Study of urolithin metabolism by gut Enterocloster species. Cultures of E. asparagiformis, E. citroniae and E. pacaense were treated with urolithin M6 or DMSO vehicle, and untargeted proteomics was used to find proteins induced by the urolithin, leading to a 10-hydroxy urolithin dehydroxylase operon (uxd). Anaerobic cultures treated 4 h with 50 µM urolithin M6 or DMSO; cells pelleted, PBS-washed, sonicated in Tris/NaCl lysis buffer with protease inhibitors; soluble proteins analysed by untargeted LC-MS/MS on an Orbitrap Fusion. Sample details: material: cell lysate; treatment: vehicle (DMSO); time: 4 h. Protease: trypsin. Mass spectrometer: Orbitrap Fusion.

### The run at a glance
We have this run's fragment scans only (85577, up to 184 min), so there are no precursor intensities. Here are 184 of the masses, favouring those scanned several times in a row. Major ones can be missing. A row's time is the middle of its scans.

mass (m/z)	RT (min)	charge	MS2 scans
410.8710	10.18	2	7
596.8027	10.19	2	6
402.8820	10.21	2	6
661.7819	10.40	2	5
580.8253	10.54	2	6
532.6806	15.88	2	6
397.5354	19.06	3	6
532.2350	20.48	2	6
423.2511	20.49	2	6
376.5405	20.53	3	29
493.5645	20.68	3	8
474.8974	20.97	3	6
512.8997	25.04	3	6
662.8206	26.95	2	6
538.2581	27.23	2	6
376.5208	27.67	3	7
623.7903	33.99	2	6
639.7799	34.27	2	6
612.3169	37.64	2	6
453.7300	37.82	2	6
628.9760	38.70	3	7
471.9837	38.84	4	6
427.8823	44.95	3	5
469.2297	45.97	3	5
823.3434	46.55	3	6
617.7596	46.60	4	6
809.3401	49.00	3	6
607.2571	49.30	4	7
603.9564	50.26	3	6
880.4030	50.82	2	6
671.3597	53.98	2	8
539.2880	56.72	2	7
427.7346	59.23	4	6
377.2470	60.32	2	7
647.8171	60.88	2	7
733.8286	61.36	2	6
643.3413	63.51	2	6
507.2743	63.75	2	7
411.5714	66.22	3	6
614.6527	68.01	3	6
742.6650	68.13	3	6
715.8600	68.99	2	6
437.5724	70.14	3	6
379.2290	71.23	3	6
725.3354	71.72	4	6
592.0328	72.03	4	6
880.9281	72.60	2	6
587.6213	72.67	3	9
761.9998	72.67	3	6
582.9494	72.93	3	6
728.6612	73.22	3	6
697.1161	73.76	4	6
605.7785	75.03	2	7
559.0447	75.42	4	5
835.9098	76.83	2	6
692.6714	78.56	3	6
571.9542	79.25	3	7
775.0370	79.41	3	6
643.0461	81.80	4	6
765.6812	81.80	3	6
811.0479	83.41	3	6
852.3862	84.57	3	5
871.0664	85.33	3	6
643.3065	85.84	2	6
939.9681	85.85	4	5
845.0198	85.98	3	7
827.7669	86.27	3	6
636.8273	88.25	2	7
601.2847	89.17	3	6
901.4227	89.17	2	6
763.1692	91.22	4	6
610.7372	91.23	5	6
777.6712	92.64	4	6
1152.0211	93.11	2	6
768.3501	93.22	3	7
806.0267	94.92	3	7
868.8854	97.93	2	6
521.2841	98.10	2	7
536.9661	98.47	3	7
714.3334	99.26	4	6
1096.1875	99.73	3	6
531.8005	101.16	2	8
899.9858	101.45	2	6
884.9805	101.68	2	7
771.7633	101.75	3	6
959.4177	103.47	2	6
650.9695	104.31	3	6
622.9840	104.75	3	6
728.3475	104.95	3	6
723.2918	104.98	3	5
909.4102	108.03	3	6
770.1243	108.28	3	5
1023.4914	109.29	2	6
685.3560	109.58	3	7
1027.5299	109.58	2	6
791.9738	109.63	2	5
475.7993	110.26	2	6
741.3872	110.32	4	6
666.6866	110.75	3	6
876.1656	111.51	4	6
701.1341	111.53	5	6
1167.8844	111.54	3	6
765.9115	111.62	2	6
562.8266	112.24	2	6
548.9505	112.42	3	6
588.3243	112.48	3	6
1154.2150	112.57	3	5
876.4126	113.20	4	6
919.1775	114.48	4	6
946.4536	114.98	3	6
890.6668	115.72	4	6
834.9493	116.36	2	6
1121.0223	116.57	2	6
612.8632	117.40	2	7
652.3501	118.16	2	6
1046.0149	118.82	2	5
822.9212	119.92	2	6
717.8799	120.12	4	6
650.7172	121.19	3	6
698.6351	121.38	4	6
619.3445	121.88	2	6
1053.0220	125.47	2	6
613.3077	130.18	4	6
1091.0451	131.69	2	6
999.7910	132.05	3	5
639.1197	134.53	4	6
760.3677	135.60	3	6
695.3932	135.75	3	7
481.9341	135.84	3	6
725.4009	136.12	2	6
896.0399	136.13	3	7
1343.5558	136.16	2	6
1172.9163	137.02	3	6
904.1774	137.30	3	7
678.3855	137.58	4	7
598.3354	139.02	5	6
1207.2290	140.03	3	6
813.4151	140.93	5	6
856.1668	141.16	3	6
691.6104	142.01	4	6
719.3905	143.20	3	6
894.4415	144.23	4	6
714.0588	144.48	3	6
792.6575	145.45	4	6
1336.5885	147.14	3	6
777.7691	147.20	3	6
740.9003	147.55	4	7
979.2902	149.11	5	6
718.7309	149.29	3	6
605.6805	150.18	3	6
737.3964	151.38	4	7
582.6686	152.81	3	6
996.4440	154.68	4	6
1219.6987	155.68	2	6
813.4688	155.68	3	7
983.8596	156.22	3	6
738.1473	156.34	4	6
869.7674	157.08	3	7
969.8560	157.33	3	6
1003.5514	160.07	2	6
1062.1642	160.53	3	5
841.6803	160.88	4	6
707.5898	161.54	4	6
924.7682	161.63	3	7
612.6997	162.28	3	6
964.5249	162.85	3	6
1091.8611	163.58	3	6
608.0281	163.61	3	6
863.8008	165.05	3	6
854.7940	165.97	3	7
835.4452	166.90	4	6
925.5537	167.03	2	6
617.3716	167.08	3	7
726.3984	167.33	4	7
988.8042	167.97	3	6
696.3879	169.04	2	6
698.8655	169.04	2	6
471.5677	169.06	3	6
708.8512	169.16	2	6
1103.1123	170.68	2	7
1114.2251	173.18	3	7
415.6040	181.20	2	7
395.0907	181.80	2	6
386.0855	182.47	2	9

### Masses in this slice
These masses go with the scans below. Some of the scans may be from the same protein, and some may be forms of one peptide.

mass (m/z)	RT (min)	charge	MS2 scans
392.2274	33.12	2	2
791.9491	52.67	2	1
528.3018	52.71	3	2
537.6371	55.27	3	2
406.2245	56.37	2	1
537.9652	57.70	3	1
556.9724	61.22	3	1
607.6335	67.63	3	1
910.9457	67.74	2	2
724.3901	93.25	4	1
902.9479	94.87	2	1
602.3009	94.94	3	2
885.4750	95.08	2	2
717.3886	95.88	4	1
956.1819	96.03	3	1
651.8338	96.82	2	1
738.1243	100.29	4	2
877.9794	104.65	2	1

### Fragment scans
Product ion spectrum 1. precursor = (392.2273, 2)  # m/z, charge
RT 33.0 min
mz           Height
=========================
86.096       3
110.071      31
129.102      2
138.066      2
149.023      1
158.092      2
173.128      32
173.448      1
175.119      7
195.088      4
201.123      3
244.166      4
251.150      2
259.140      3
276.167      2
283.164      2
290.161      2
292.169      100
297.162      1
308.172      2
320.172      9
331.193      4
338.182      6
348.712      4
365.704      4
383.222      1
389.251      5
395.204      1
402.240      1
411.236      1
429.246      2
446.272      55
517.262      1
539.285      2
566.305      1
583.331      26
Interpretation: SLHGLTR - 0.99
From: Large ribosomal subunit protein uL6 (rplF, A0A3E2V8L0, Enterocloster citroniae)
Fragment matches:
- 86.10: L/I immonium
- 110.07: H immonium
- 158.09: y1-NH3
- 173.13: a2
- 175.12: y1
- 195.09: HG internal
- 201.12: b2
- 251.15: LH internal
- 259.14: y2-NH3
- 276.17: y2
- 283.16: y5-H2O^2
- 292.17: y5^2
- 308.17: LHG internal
- 320.17: b3-H2O
- 338.18: b3
- 348.71: y6^2
- 383.22: prec-H2O^2
- 389.25: y3
- 395.20: b4
- 429.25: y4-NH3
- 446.27: y4
- 566.31: y5-NH3
- 583.33: y5

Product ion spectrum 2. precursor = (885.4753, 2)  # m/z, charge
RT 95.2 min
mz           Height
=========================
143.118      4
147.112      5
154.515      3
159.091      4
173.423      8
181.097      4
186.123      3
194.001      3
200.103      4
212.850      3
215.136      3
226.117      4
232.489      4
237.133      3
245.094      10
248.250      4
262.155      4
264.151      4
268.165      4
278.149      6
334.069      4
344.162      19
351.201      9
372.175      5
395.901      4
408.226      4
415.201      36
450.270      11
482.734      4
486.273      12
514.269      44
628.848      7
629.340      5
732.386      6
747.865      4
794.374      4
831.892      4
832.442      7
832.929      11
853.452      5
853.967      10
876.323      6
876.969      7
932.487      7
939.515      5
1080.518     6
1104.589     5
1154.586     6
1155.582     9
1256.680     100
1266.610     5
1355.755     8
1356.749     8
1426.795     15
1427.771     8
Interpretation: M[Oxidation]PVAVPAGVTVTIAEGNK - 0.90
From: Large ribosomal subunit protein uL6 (rplF, A0A3E2V8L0, Enterocloster citroniae)
Fragment matches:
- 147.11: y1
- 181.10: b2-CH4SO
- 226.12: PAG internal
- 245.09: b2
- 268.17: PVA internal
- 344.16: b3
- 351.20: b4-CH4SO
- 415.20: b4
- 450.27: b5-CH4SO
- 486.27: a5
- 514.27: b5
- 628.85: y13^2
- 732.39: y7
- 876.97: prec-NH3^2
- 932.49: y9
- 1256.68: y13
- 1355.76: y14
- 1356.75: y14 M+1
- 1426.80: y15

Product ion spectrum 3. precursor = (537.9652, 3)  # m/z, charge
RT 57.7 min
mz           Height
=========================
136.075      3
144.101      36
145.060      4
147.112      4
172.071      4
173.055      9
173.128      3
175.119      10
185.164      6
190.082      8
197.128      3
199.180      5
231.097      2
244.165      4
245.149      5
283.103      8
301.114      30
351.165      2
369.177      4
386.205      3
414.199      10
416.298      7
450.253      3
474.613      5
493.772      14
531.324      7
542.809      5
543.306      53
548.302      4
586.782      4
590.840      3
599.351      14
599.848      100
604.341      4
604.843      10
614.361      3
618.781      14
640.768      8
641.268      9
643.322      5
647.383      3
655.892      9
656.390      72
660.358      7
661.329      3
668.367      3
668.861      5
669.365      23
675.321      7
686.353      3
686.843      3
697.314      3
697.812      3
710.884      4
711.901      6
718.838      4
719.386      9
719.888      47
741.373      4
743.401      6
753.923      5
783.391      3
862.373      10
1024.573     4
Interpretation: DGQIIVSRPN[Deamidated]DLKR - 0.95
From: a variant or close relative of Large ribosomal subunit protein uL6 (rplF, A0A3E2V8L0, Enterocloster citroniae)
Fragment matches:
- 145.06: a2
- 173.06: b2
- 175.12: y1
- 283.10: b3-H2O
- 301.11: b3
- 386.21: a4
- 414.20: b4
- 416.30: y3
- 450.25: y7^2
- 493.77: y8^2
- 531.32: y4
- 543.31: y9^2
- 590.84: y10-H2O^2
- 599.85: y10^2
- 647.38: y11-H2O^2
- 656.39: y11^2
- 711.90: y12-NH3^2
- 719.39: b13^2
- 743.40: y6

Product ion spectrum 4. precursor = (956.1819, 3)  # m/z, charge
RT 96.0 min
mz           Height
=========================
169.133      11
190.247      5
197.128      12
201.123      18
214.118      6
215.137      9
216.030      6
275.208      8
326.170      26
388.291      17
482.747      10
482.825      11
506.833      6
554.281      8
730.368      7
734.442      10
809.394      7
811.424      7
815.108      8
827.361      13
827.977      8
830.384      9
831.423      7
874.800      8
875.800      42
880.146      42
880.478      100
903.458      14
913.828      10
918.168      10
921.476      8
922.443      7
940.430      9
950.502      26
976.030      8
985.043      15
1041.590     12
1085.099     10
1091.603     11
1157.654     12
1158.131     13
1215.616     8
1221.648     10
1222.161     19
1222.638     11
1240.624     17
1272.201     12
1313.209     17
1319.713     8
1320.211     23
Interpretation: DLPVEMTIEQKDGQIIVSRPNDLKK - 0.90
From: Large ribosomal subunit protein uL6 (rplF, A0A3E2V8L0, Enterocloster citroniae)
Fragment matches:
- 201.12: a2
- 275.21: y2
- 326.17: b3
- 388.29: y3
- 554.28: b5
- 734.44: y13^2
- 880.15: y23^3
- 880.48: y23^3 M+1
- 950.50: prec-NH3^3
- 976.03: y17-NH3^2
- 1091.60: y19^2
- 1221.65: y21^2
- 1319.71: y23^2
- 1320.21: y23^2 M+1

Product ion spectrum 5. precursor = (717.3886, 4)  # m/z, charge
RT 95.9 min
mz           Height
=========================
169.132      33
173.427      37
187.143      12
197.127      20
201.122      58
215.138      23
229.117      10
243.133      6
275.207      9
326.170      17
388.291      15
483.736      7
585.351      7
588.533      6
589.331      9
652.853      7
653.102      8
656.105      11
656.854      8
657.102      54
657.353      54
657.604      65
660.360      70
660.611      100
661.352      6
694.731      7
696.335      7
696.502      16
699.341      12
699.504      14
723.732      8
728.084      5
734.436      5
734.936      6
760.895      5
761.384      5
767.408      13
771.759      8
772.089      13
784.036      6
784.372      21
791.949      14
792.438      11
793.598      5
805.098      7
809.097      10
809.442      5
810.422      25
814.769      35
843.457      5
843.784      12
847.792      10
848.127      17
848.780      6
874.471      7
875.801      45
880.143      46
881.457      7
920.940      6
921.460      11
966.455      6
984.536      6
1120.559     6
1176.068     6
The same neutral mass as scan 4, at another charge and at about the same time. Shared peaks include that scan's b3, y2, y3, y13^2 and y23^3.
Interpretation: DLPVEMTIEQKDGQIIVSRPNDLKK - 0.90
From: Large ribosomal subunit protein uL6 (rplF, A0A3E2V8L0, Enterocloster citroniae)
Fragment matches:
- 201.12: a2
- 229.12: b2
- 275.21: y2
- 326.17: b3
- 388.29: y3
- 585.35: y10^2
- 660.36: y23^4
- 660.61: y23^4 M+1
- 734.44: y13^2
- 734.94: y13^2 M+1
- 771.76: y20^3
- 772.09: y20^3 M+1
- 784.37: b14-NH3^2
- 791.95: y14^2
- 814.77: y21^3
- 847.79: y22^3
- 848.13: y22^3 M+1
- 880.14: y23^3
- 984.54: y17^2

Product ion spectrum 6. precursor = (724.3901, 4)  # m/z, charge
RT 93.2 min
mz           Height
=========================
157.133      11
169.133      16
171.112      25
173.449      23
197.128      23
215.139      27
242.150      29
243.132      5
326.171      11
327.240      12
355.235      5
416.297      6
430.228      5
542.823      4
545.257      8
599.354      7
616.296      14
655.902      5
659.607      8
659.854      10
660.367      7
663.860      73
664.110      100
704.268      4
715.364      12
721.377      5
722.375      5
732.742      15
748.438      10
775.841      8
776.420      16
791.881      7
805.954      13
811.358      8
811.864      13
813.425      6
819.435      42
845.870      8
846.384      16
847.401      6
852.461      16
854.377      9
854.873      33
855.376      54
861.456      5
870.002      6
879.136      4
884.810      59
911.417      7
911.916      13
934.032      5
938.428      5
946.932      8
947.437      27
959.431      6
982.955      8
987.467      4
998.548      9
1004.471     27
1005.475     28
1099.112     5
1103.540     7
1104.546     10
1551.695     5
Interpretation: ELPVEMSIEQKDGQIIVSRPNDLKR - 0.99
From: a variant or close relative of Large ribosomal subunit protein uL6 (rplF, A0A3E2V8L0, Enterocloster citroniae)
Fragment matches:
- 215.14: a2
- 243.13: b2
- 326.17: PVE internal
- 355.24: QII internal
- 416.30: y3
- 542.82: y9^2
- 599.35: y10^2
- 655.90: y11^2
- 663.86: y23^4
- 664.11: y23^4 M+1
- 732.74: y19^3
- 748.44: y13^2
- 776.42: y20^3
- 805.95: y14^2
- 819.44: y21^3
- 852.46: y22^3
- 870.00: y15^2
- 884.81: y23^3
- 934.03: y16^2
- 998.55: y17^2

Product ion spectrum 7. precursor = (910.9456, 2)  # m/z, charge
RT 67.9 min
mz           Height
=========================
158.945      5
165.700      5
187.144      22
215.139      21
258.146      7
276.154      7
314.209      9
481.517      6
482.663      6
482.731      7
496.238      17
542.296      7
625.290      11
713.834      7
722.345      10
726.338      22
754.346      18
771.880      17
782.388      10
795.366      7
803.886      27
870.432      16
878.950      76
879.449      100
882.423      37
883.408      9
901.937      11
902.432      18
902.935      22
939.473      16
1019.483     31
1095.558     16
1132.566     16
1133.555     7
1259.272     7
Interpretation: TLVNNM[Oxidation]IHGVTEGYEK - 0.99
From: Large ribosomal subunit protein uL6 (rplF, A0A3E2V8L0, Enterocloster citroniae)
Fragment matches:
- 187.14: a2
- 215.14: b2
- 258.15: y2-H2O
- 276.15: y2
- 314.21: b3
- 496.24: y4
- 542.30: b5
- 625.29: y5
- 722.35: y13-CH4SO^2
- 726.34: y6
- 754.35: y13^2
- 771.88: y14-CH4SO^2
- 795.37: y14-NH3^2
- 803.89: y14^2
- 878.95: prec-CH4SO^2
- 879.45: prec-CH4SO^2 M+1
- 882.42: y8
- 901.94: prec-H2O^2
- 902.43: prec-NH3^2
- 902.94: prec-NH3^2 M+1
- 939.47: b8
- 1019.48: y9
- 1095.56: b10
- 1132.57: y10

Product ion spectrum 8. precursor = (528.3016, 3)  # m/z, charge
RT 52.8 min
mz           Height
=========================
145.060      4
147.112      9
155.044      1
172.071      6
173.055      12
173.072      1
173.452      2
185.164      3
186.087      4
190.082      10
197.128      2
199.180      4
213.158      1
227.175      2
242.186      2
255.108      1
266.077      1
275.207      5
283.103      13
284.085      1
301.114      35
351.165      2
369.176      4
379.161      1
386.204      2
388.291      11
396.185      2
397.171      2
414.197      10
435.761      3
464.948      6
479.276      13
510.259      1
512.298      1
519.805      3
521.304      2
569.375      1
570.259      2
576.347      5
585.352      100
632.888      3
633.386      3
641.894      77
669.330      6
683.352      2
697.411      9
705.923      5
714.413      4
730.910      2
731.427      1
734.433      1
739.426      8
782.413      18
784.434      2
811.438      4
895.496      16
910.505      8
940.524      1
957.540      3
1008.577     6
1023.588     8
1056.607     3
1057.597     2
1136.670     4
Relative to scan 4, this peptide measures about 1283.64 Da lighter. Shared peaks include that scan's y2, y3 and y13^2.
Interpretation: DGQIIVSRPNDLKK - 0.99
From: Large ribosomal subunit protein uL6 (rplF, A0A3E2V8L0, Enterocloster citroniae)
Fragment matches:
- 145.06: a2
- 147.11: y1
- 155.04: b2-H2O
- 173.06: b2
- 185.16: IV-CO internal
- 186.09: GQ internal
- 199.18: II-CO internal
- 213.16: IV internal
- 227.18: II internal
- 242.19: LK internal
- 275.21: y2
- 283.10: b3-H2O
- 284.09: b3-NH3
- 301.11: b3
- 386.20: a4
- 388.29: y3
- 396.19: b4-H2O
- 397.17: b4-NH3
- 414.20: b4
- 435.76: y7^2
- 479.28: y8^2
- 510.26: b5-NH3
- 519.81: y9-H2O^2
- 576.35: y10-H2O^2
- 585.35: y10^2
- 632.89: y11-H2O^2
- 633.39: y11-NH3^2
- 641.89: y11^2
- 697.41: y12-NH3^2
- 705.92: y12^2
- 714.41: y6
- 734.43: y13^2
- 940.52: y8-NH3
- 957.54: y8
- 1056.61: y9

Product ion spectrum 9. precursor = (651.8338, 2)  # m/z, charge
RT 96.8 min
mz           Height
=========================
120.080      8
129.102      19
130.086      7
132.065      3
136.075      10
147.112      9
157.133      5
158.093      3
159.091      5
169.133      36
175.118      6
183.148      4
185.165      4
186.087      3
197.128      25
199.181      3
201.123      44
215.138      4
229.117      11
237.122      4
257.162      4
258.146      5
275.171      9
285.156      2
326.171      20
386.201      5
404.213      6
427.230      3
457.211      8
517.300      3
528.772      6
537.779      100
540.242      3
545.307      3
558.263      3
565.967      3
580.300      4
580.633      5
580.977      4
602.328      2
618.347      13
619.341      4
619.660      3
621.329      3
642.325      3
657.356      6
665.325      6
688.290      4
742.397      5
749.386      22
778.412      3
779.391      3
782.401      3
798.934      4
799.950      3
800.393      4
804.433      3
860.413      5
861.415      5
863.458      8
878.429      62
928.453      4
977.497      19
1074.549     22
Interpretation: DLPVEMTIEQK - 0.99
From: Large ribosomal subunit protein uL6 (rplF, A0A3E2V8L0, Enterocloster citroniae)
Fragment matches:
- 129.10: y1-H2O
- 130.09: y1-NH3
- 147.11: y1
- 169.13: PV-CO internal
- 197.13: PV internal
- 201.12: a2
- 215.14: TI internal
- 229.12: b2
- 257.16: y2-H2O
- 258.15: y2-NH3
- 275.17: y2
- 326.17: b3
- 386.20: y3-H2O
- 404.21: y3
- 457.21: PVEM internal
- 517.30: y4
- 528.77: y9-H2O^2
- 537.78: y9^2
- 558.26: PVEMT internal
- 618.35: y5
- 749.39: y6
- 860.41: y7-H2O
- 861.42: y7-H2O M+1
- 878.43: y7
- 977.50: y8
- 1074.55: y9

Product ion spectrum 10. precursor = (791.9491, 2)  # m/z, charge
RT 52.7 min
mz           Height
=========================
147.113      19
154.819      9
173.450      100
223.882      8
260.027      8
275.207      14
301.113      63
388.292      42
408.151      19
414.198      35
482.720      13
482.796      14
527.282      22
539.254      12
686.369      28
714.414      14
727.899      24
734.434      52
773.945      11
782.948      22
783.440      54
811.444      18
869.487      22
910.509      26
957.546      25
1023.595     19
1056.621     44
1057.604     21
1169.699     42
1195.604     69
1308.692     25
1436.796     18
Same neutral mass as scan 8, in a different charge state and at about the same time. Recurring here: scan 8's b4, y1, y2, y3, y6, y8, y9 and y13^2.
Interpretation: DGQIIVSRPNDLKK - 0.99
From: Large ribosomal subunit protein uL6 (rplF, A0A3E2V8L0, Enterocloster citroniae)
Fragment matches:
- 147.11: y1
- 275.21: y2
- 301.11: b3
- 388.29: y3
- 414.20: b4
- 527.28: b5
- 714.41: y6
- 734.43: y13^2
- 782.95: prec-H2O^2
- 783.44: prec-NH3^2
- 869.49: b8
- 957.55: y8
- 1056.62: y9
- 1169.70: y10
- 1195.60: b11
- 1308.69: b12
- 1436.80: b13

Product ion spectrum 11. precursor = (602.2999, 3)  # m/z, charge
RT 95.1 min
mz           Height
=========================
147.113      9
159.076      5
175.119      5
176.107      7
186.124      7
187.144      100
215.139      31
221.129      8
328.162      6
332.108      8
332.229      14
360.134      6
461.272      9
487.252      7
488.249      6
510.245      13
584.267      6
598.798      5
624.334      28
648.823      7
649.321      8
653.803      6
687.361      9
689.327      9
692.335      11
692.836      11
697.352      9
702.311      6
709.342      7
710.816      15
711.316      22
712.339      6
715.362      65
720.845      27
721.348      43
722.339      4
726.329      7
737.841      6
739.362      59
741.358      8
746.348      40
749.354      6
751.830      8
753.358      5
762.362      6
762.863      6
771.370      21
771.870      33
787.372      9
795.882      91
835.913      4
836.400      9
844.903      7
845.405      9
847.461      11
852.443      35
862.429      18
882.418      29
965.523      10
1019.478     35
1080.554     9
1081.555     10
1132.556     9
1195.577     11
Relative to scan 7, this peptide measures about 16.00 Da lighter. Shared peaks include that scan's b2, y6, y8, y9 and y10. Shifted by that mass, divided by the ion's charge: scan 7's y13^2 to 746.35, y14^2 to 795.88.
Interpretation: TLVNNMIHGVTEGYEK - 0.99
From: Large ribosomal subunit protein uL6 (rplF, A0A3E2V8L0, Enterocloster citroniae)
Fragment matches:
- 147.11: y1
- 187.14: a2
- 215.14: b2
- 328.16: VNN internal
- 360.13: NNM internal
- 510.25: y9^2
- 689.33: y12^2
- 726.33: y6
- 737.84: y13-NH3^2
- 746.35: y13^2
- 787.37: y14-NH3^2
- 795.88: y14^2
- 882.42: y8
- 1019.48: y9
- 1132.56: y10
Apparently also in the isolation window: KAESADIFTGSTDDLIDYEGKK (4+), giving y3 332.23, y4 461.27, b5 487.25, y5 624.33, b7 715.36, y6 739.36, y7 852.44, b8 862.43, y8 965.52, y9 1080.55, y10 1195.58

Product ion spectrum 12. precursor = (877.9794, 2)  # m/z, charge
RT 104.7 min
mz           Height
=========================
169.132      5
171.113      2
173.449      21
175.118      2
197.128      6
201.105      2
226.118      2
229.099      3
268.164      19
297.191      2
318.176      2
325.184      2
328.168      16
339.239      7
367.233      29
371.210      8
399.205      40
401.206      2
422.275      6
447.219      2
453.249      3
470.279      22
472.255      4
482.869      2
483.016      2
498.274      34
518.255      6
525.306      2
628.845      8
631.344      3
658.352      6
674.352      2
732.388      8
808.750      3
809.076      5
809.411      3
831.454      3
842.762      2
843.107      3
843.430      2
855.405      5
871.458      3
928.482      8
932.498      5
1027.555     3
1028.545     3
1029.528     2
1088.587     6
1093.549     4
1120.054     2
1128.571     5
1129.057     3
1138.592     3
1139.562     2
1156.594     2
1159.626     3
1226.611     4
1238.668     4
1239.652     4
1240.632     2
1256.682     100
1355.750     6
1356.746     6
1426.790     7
Interpretation: MPVAVPAGVTVTIAEGNK via the M+1 peak - 0.99
From: Large ribosomal subunit protein uL6 (rplF, A0A3E2V8L0, Enterocloster citroniae)
Fragment matches:
- 169.13: PV-CO internal
- 171.11: VA internal
- 197.13: PV internal
- 201.11: a2
- 226.12: PAG internal
- 229.10: b2
- 268.16: PVA internal
- 318.18: y3
- 325.18: VPAG internal
- 328.17: b3
- 367.23: PVAV internal
- 371.21: a4
- 399.21: b4
- 447.22: y4
- 470.28: a5
- 498.27: b5
- 518.26: y5
- 525.31: PAGVTV internal
- 628.85: y13^2
- 631.34: y6
- 732.39: y7
- 831.45: y8
- 932.50: y9
- 1088.59: y11
- 1159.63: y12
- 1238.67: y13-H2O
- 1239.65: y13-NH3
- 1256.68: y13
- 1355.75: y14
- 1356.75: y14 M+1
- 1426.79: y15

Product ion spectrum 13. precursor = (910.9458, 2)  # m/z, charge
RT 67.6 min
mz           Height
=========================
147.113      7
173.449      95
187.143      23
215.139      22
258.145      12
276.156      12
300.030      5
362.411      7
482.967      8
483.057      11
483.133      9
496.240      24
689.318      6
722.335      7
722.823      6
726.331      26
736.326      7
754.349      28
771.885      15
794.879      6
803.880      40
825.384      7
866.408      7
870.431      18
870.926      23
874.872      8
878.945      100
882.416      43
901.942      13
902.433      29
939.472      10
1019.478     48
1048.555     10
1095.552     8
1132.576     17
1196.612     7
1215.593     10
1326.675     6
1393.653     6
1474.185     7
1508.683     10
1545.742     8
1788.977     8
Same precursor as scan 7 and at about the same time. Recurring here: that scan's y2, y4, y6, y8, y9, y10, y13^2 and y14^2.
Interpretation: TLVNNM[Oxidation]IHGVTEGYEK - 0.99
From: Large ribosomal subunit protein uL6 (rplF, A0A3E2V8L0, Enterocloster citroniae)
Fragment matches:
- 147.11: y1
- 187.14: a2
- 215.14: b2
- 258.15: y2-H2O
- 276.16: y2
- 496.24: y4
- 689.32: b6
- 726.33: y6
- 754.35: y13^2
- 771.89: y14-CH4SO^2
- 794.88: y14-H2O^2
- 803.88: y14^2
- 825.38: y7
- 878.95: prec-CH4SO^2
- 882.42: y8
- 901.94: prec-H2O^2
- 902.43: prec-NH3^2
- 939.47: b8
- 1019.48: y9
- 1095.55: b10
- 1132.58: y10
- 1196.61: b11
- 1215.59: y11-CH4SO
- 1393.65: y12
- 1545.74: b14

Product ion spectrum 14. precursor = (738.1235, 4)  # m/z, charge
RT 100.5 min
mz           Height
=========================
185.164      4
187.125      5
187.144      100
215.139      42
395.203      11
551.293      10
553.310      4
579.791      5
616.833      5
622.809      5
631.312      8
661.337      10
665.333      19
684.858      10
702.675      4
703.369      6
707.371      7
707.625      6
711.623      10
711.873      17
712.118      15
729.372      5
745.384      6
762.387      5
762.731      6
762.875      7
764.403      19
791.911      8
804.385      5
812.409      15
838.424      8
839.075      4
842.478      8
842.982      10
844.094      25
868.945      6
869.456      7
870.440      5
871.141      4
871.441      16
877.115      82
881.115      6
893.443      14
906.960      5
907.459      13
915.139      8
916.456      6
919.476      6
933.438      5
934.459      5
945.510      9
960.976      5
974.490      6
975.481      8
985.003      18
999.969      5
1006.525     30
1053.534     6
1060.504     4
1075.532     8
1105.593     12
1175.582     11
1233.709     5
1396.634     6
Interpretation: unidentified

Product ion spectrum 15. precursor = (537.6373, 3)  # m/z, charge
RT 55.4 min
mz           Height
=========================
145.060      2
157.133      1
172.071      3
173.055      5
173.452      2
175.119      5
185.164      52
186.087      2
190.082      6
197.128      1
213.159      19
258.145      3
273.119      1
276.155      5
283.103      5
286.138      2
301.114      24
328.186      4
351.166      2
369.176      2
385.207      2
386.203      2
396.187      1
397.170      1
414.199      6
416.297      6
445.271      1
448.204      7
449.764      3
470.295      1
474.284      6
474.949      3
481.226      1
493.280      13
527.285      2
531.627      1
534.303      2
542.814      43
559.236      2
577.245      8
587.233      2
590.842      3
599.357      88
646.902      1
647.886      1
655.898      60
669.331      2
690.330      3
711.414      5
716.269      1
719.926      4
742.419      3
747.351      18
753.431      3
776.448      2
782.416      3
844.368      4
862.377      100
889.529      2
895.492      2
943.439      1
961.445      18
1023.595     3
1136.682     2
Against scan 3, the neutral mass is about 0.98 Da lighter. The peaks in common include that scan's b2, b3, b4, y1 and y3. Shifted by that mass, divided by the ion's charge: scan 3's y6 to 742.42, y7^2 to 449.76, y8^2 to 493.28, y9^2 to 542.81, y10^2 to 599.36.
Interpretation: DGQIIVSRPNDLKR - 0.99
From: a variant or close relative of Large ribosomal subunit protein uL6 (rplF, A0A3E2V8L0, Enterocloster citroniae)
Fragment matches:
- 145.06: a2
- 173.06: b2
- 175.12: y1
- 186.09: GQ internal
- 273.12: a3
- 283.10: b3-H2O
- 301.11: b3
- 386.20: a4
- 396.19: b4-H2O
- 397.17: b4-NH3
- 414.20: b4
- 416.30: y3
- 449.76: y7^2
- 493.28: y8^2
- 527.29: b5
- 534.30: y9-NH3^2
- 542.81: y9^2
- 590.84: y10-NH3^2
- 599.36: y10^2
- 655.90: y11^2
- 711.41: y12-NH3^2
- 719.93: y12^2
- 742.42: y6
Apparently also in the isolation window: IVDGLEGDEK (2+), giving b2 213.16, y2 276.16, b3 328.19, b4 385.21, y4 448.20, y5 577.25, y6 690.33, y7 747.35, y8 862.38, y9 961.45

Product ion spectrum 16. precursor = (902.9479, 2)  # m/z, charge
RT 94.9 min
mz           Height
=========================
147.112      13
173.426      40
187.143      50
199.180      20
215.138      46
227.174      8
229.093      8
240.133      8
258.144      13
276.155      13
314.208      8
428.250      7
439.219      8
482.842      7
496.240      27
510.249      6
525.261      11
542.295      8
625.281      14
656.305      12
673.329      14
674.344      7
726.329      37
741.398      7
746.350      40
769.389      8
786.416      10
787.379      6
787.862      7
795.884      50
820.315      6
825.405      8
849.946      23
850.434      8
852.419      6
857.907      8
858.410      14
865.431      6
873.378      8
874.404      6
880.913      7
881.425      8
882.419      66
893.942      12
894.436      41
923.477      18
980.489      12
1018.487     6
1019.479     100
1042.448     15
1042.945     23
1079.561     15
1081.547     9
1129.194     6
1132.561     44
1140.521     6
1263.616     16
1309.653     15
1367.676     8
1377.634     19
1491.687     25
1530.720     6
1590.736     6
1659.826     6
Same neutral mass as scan 11, in a different charge state and at about the same time. Shared peaks include that scan's y1, y6, y8, y9, y9^2, y10, y13^2 and y14^2.
Interpretation: TLVNNMIHGVTEGYEK - 0.99
From: Large ribosomal subunit protein uL6 (rplF, A0A3E2V8L0, Enterocloster citroniae)
Fragment matches:
- 147.11: y1
- 187.14: a2
- 215.14: b2
- 229.09: NN internal
- 258.14: y2-H2O
- 276.16: y2
- 314.21: b3
- 428.25: b4
- 439.22: y3
- 496.24: y4
- 510.25: y9^2
- 525.26: b5-NH3
- 542.30: b5
- 625.28: y5
- 656.31: b6-NH3
- 673.33: b6
- 726.33: y6
- 746.35: y13^2
- 769.39: b7-NH3
- 786.42: b7
- 787.38: y14-NH3^2
- 795.88: y14^2
- 825.41: y7
- 852.42: y15^2
- 882.42: y8
- 893.94: prec-H2O^2
- 894.44: prec-NH3^2
- 923.48: b8
- 980.49: b9
- 1019.48: y9
- 1079.56: b10
- 1132.56: y10
- 1263.62: y11
- 1309.65: b12
- 1377.63: y12
- 1491.69: y13
- 1590.74: y14

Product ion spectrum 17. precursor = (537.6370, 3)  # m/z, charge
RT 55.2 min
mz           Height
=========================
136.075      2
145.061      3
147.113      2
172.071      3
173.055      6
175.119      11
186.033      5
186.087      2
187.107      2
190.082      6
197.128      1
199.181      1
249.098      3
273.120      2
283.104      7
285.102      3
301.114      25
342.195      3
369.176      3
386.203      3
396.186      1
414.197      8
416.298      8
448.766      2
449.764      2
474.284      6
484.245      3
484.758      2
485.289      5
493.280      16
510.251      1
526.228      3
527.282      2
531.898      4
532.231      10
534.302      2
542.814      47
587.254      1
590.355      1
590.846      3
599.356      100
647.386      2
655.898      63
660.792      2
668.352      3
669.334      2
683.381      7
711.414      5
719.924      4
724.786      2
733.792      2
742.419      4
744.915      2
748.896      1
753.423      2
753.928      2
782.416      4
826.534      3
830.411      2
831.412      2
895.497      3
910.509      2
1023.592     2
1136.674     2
Same precursor as scan 15 and at about the same time. The peaks in common include that scan's y3, y6, y7^2, y8^2, y9^2, y10^2, y11^2 and y12^2.
Interpretation: DGQIIVSRPNDLKR - 0.99
From: a variant or close relative of Large ribosomal subunit protein uL6 (rplF, A0A3E2V8L0, Enterocloster citroniae)
Fragment matches:
- 145.06: a2
- 173.06: b2
- 175.12: y1
- 186.09: GQ internal
- 187.11: VS internal
- 273.12: a3
- 283.10: b3-H2O
- 301.11: b3
- 386.20: a4
- 396.19: b4-H2O
- 414.20: b4
- 416.30: y3
- 449.76: y7^2
- 493.28: y8^2
- 510.25: b5-NH3
- 527.28: b5
- 534.30: y9-NH3^2
- 542.81: y9^2
- 590.36: y10-H2O^2
- 590.85: y10-NH3^2
- 599.36: y10^2
- 647.39: y11-NH3^2
- 655.90: y11^2
- 711.41: y12-NH3^2
- 719.92: y12^2
- 742.42: y6

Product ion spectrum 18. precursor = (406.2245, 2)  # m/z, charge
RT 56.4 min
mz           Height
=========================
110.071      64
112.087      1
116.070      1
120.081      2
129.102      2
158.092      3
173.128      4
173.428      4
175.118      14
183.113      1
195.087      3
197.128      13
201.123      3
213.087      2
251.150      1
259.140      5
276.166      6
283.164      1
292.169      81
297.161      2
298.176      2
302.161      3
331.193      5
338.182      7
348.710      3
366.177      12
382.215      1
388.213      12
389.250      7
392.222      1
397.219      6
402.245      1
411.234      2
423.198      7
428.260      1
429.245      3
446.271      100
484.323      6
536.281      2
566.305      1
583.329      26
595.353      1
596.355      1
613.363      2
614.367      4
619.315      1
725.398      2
Relative to scan 1, this peptide measures about 27.99 Da heavier. The peaks in common include that scan's y1, y2, y3, y4, y5, y5^2 and y6^2. Shifted by that mass: scan 1's b3 to 366.18, b4 to 423.20.
Interpretation: [Formyl]-SLHGLTR - 0.80; S[Formyl]LHGLTR - 0.10
These differ only in where the modification sits.
From: Large ribosomal subunit protein uL6 (rplF, A0A3E2V8L0, Enterocloster citroniae)
Fragment matches, taking the likeliest candidate:
- 110.07: H immonium
- 112.09: R-NH3 immonium
- 158.09: y1-NH3
- 175.12: y1
- 195.09: HG internal
- 201.12: a2
- 251.15: LH internal
- 259.14: y2-NH3
- 276.17: y2
- 283.16: y5-H2O^2
- 292.17: y5^2
- 338.18: a3
- 348.71: y6^2
- 366.18: b3
- 389.25: y3
- 397.22: prec-H2O^2
- 423.20: b4
- 428.26: y4-H2O
- 429.25: y4-NH3
- 446.27: y4
- 536.28: b5
- 566.31: y5-NH3
- 583.33: y5
- 619.32: b6-H2O

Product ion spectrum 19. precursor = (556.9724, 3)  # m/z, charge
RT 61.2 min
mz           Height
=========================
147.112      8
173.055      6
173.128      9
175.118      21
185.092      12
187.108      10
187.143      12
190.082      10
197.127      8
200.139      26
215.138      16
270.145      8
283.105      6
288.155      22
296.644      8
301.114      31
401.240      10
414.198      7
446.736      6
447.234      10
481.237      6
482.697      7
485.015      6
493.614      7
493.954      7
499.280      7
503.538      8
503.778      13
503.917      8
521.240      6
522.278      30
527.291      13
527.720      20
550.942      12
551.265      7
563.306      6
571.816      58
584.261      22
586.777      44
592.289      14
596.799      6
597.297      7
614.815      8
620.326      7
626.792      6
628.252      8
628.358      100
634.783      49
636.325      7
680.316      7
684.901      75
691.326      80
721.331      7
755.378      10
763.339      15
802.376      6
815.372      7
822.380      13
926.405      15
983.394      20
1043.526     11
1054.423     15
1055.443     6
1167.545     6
Interpretation: DGQIIVSRPNDLK[Carboxymethyl]R - 0.35; something else - 0.65
From: a variant or close relative of Large ribosomal subunit protein uL6 (rplF, A0A3E2V8L0, Enterocloster citroniae), if the peptide is right
Fragment matches:
- 173.06: b2
- 175.12: y1
- 283.11: b3-H2O
- 301.11: b3
- 414.20: b4
- 522.28: y8^2
- 563.31: y9-NH3^2
- 571.82: y9^2
- 628.36: y10^2
- 684.90: y11^2

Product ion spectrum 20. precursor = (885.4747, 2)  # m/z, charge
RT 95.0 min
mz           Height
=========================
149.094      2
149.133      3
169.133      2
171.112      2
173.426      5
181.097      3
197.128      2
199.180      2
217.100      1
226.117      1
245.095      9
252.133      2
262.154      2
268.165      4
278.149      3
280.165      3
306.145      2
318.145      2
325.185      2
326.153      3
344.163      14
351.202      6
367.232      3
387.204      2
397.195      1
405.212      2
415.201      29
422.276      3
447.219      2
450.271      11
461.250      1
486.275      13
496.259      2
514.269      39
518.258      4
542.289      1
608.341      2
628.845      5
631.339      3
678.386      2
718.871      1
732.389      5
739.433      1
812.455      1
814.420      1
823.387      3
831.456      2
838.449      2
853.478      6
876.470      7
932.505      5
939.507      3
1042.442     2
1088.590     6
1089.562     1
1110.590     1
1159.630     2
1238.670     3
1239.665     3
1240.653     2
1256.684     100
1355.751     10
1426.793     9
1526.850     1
Same precursor as scan 2 and at about the same time. Shared peaks include scan 2's b4, b5, y7, y9, y13, y13^2, y14 and y15.
Interpretation: M[Oxidation]PVAVPAGVTVTIAEGNK - 0.99
From: Large ribosomal subunit protein uL6 (rplF, A0A3E2V8L0, Enterocloster citroniae)
Fragment matches:
- 169.13: PV-CO internal
- 171.11: VA internal
- 181.10: b2-CH4SO
- 197.13: PV internal
- 217.10: a2
- 226.12: PAG internal
- 245.10: b2
- 268.17: PVA internal
- 280.17: b3-CH4SO
- 325.19: VPAG internal
- 326.15: b3-H2O
- 344.16: b3
- 351.20: b4-CH4SO
- 367.23: PVAV internal
- 387.20: a4
- 415.20: b4
- 447.22: y4
- 450.27: b5-CH4SO
- 486.28: a5
- 496.26: b5-H2O
- 514.27: b5
- 518.26: y5
- 628.85: y13^2
- 631.34: y6
- 678.39: y14^2
- 732.39: y7
- 831.46: y8
- 838.45: b9
- 853.48: prec-CH4SO^2
- 876.47: prec-H2O^2
- 932.51: y9
- 1088.59: y11
- 1159.63: y12
- 1238.67: y13-H2O
- 1239.67: y13-NH3
- 1256.68: y13
- 1355.75: y14
- 1426.79: y15

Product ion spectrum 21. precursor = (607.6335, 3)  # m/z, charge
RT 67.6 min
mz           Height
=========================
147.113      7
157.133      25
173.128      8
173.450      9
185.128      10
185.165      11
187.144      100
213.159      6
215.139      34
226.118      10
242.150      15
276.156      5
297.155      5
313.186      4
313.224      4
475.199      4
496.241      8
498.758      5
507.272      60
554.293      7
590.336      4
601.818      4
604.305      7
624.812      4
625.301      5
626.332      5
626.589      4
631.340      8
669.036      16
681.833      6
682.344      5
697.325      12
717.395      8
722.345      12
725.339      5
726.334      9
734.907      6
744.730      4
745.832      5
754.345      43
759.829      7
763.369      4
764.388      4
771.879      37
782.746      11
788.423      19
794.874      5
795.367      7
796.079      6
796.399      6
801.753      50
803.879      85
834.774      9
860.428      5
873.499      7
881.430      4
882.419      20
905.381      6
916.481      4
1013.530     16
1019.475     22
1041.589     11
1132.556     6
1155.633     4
The same neutral mass as scan 13, in a different charge state and at about the same time. The peaks in common include that scan's y2, y4, y6, y8, y9, y10, y13^2 and y14^2.
Interpretation: TLVNNM[Oxidation]IHGVTEGYEK - 0.99
From: Large ribosomal subunit protein uL6 (rplF, A0A3E2V8L0, Enterocloster citroniae)
Fragment matches:
- 147.11: y1
- 185.17: LV-CO internal
- 187.14: a2
- 213.16: LV internal
- 215.14: b2
- 276.16: y2
- 475.20: VNNM[Oxidation] internal
- 496.24: y4
- 697.33: y12^2
- 722.35: y13-CH4SO^2
- 726.33: y6
- 745.83: y13-NH3^2
- 754.35: y13^2
- 771.88: y14-CH4SO^2
- 794.87: y14-H2O^2
- 795.37: y14-NH3^2
- 803.88: y14^2
- 860.43: y15^2
- 882.42: y8
- 1019.48: y9
- 1132.56: y10

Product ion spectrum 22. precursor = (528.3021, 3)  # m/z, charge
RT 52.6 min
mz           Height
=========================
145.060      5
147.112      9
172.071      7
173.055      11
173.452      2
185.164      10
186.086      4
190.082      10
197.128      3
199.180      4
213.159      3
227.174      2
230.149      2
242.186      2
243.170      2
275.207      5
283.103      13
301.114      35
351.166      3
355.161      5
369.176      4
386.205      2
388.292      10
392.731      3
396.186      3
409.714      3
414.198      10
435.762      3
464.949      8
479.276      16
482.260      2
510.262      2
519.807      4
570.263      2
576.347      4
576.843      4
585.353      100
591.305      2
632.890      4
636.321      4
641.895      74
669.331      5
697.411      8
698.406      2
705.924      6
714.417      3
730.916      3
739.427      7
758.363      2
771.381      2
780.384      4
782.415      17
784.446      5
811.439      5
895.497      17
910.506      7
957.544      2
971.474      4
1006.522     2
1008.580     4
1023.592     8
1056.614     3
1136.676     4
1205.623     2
Same neutral mass as scan 10, at another charge and at about the same time. Shared peaks include scan 10's b3, b4, y1, y2, y3, y6, y8 and y9.
Interpretation: DGQIIVSRPNDLKK - 0.99
From: Large ribosomal subunit protein uL6 (rplF, A0A3E2V8L0, Enterocloster citroniae)
Fragment matches:
- 145.06: a2
- 147.11: y1
- 173.06: b2
- 185.16: IV-CO internal
- 186.09: GQ internal
- 199.18: II-CO internal
- 213.16: IV internal
- 227.17: II internal
- 242.19: LK internal
- 275.21: y2
- 283.10: b3-H2O
- 301.11: b3
- 386.21: a4
- 388.29: y3
- 396.19: b4-H2O
- 414.20: b4
- 435.76: y7^2
- 479.28: y8^2
- 519.81: y9-H2O^2
- 576.35: y10-H2O^2
- 576.84: y10-NH3^2
- 585.35: y10^2
- 632.89: y11-H2O^2
- 641.90: y11^2
- 697.41: y12-NH3^2
- 705.92: y12^2
- 714.42: y6
- 957.54: y8
- 1056.61: y9

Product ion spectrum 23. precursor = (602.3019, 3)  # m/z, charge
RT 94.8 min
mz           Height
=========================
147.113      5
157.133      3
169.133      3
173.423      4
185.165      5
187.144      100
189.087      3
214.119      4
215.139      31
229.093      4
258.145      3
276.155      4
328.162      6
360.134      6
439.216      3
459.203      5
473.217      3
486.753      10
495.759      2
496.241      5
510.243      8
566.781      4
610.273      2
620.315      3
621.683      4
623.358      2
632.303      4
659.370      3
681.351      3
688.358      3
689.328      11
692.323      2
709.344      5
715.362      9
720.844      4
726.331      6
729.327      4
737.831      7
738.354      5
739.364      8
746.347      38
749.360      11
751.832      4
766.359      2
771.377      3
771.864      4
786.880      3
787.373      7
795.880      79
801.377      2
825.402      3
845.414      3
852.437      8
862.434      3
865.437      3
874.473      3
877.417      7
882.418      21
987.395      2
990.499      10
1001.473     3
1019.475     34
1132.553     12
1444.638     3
The same neutral mass as scan 16, in a different charge state and at about the same time. Recurring here: scan 16's y6, y7, y8, y9, y9^2, y10, y13^2 and y14^2.
Interpretation: TLVNNMIHGVTEGYEK - 0.99
From: Large ribosomal subunit protein uL6 (rplF, A0A3E2V8L0, Enterocloster citroniae)
Fragment matches:
- 147.11: y1
- 187.14: a2
- 214.12: VN internal
- 215.14: b2
- 229.09: NN internal
- 258.15: y2-H2O
- 276.16: y2
- 328.16: VNN internal
- 360.13: NNM internal
- 439.22: y3
- 459.20: VNNM internal
- 473.22: NNMI internal
- 496.24: y4
- 510.24: y9^2
- 566.78: y10^2
- 632.30: y11^2
- 689.33: y12^2
- 726.33: y6
- 737.83: y13-NH3^2
- 746.35: y13^2
- 786.88: y14-H2O^2
- 787.37: y14-NH3^2
- 795.88: y14^2
- 825.40: y7
- 882.42: y8
- 1001.47: y9-H2O
- 1019.48: y9
- 1132.55: y10

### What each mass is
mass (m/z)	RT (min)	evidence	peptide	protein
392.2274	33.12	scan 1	SLHGLTR	rplF
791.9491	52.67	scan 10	DGQIIVSRPNDLKK	rplF
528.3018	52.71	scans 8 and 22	DGQIIVSRPNDLKK	rplF
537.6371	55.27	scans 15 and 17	DGQIIVSRPNDLKR	a variant or close relative of rplF
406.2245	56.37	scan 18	[Formyl]-SLHGLTR (site uncertain)	rplF
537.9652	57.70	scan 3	DGQIIVSRPN[Deamidated]DLKR	a variant or close relative of rplF
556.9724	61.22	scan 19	DGQIIVSRPNDLK[Carboxymethyl]R (only a guess)	a variant or close relative of rplF, if the peptide is right
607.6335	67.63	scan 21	TLVNNM[Oxidation]IHGVTEGYEK	rplF
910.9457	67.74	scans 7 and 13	TLVNNM[Oxidation]IHGVTEGYEK	rplF
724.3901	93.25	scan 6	ELPVEMSIEQKDGQIIVSRPNDLKR	a variant or close relative of rplF
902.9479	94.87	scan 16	TLVNNMIHGVTEGYEK	rplF
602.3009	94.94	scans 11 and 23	TLVNNMIHGVTEGYEK	rplF
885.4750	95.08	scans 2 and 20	M[Oxidation]PVAVPAGVTVTIAEGNK	rplF
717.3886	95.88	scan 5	DLPVEMTIEQKDGQIIVSRPNDLKK	rplF
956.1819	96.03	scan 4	DLPVEMTIEQKDGQIIVSRPNDLKK	rplF
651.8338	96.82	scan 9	DLPVEMTIEQK	rplF
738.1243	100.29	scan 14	no label	-
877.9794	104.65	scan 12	MPVAVPAGVTVTIAEGNK via the M+1 peak	rplF

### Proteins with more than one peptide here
- Scans 1, 2, 3, 4, 5, 6, 7, 8, 9, 10, 11, 12, 13, 15, 16, 17, 18, 20, 21, 22 and 23: 8 peptides of Large ribosomal subunit protein uL6 (rplF, A0A3E2V8L0, Enterocloster citroniae) or of its close relatives. Scan 19 may belong here too.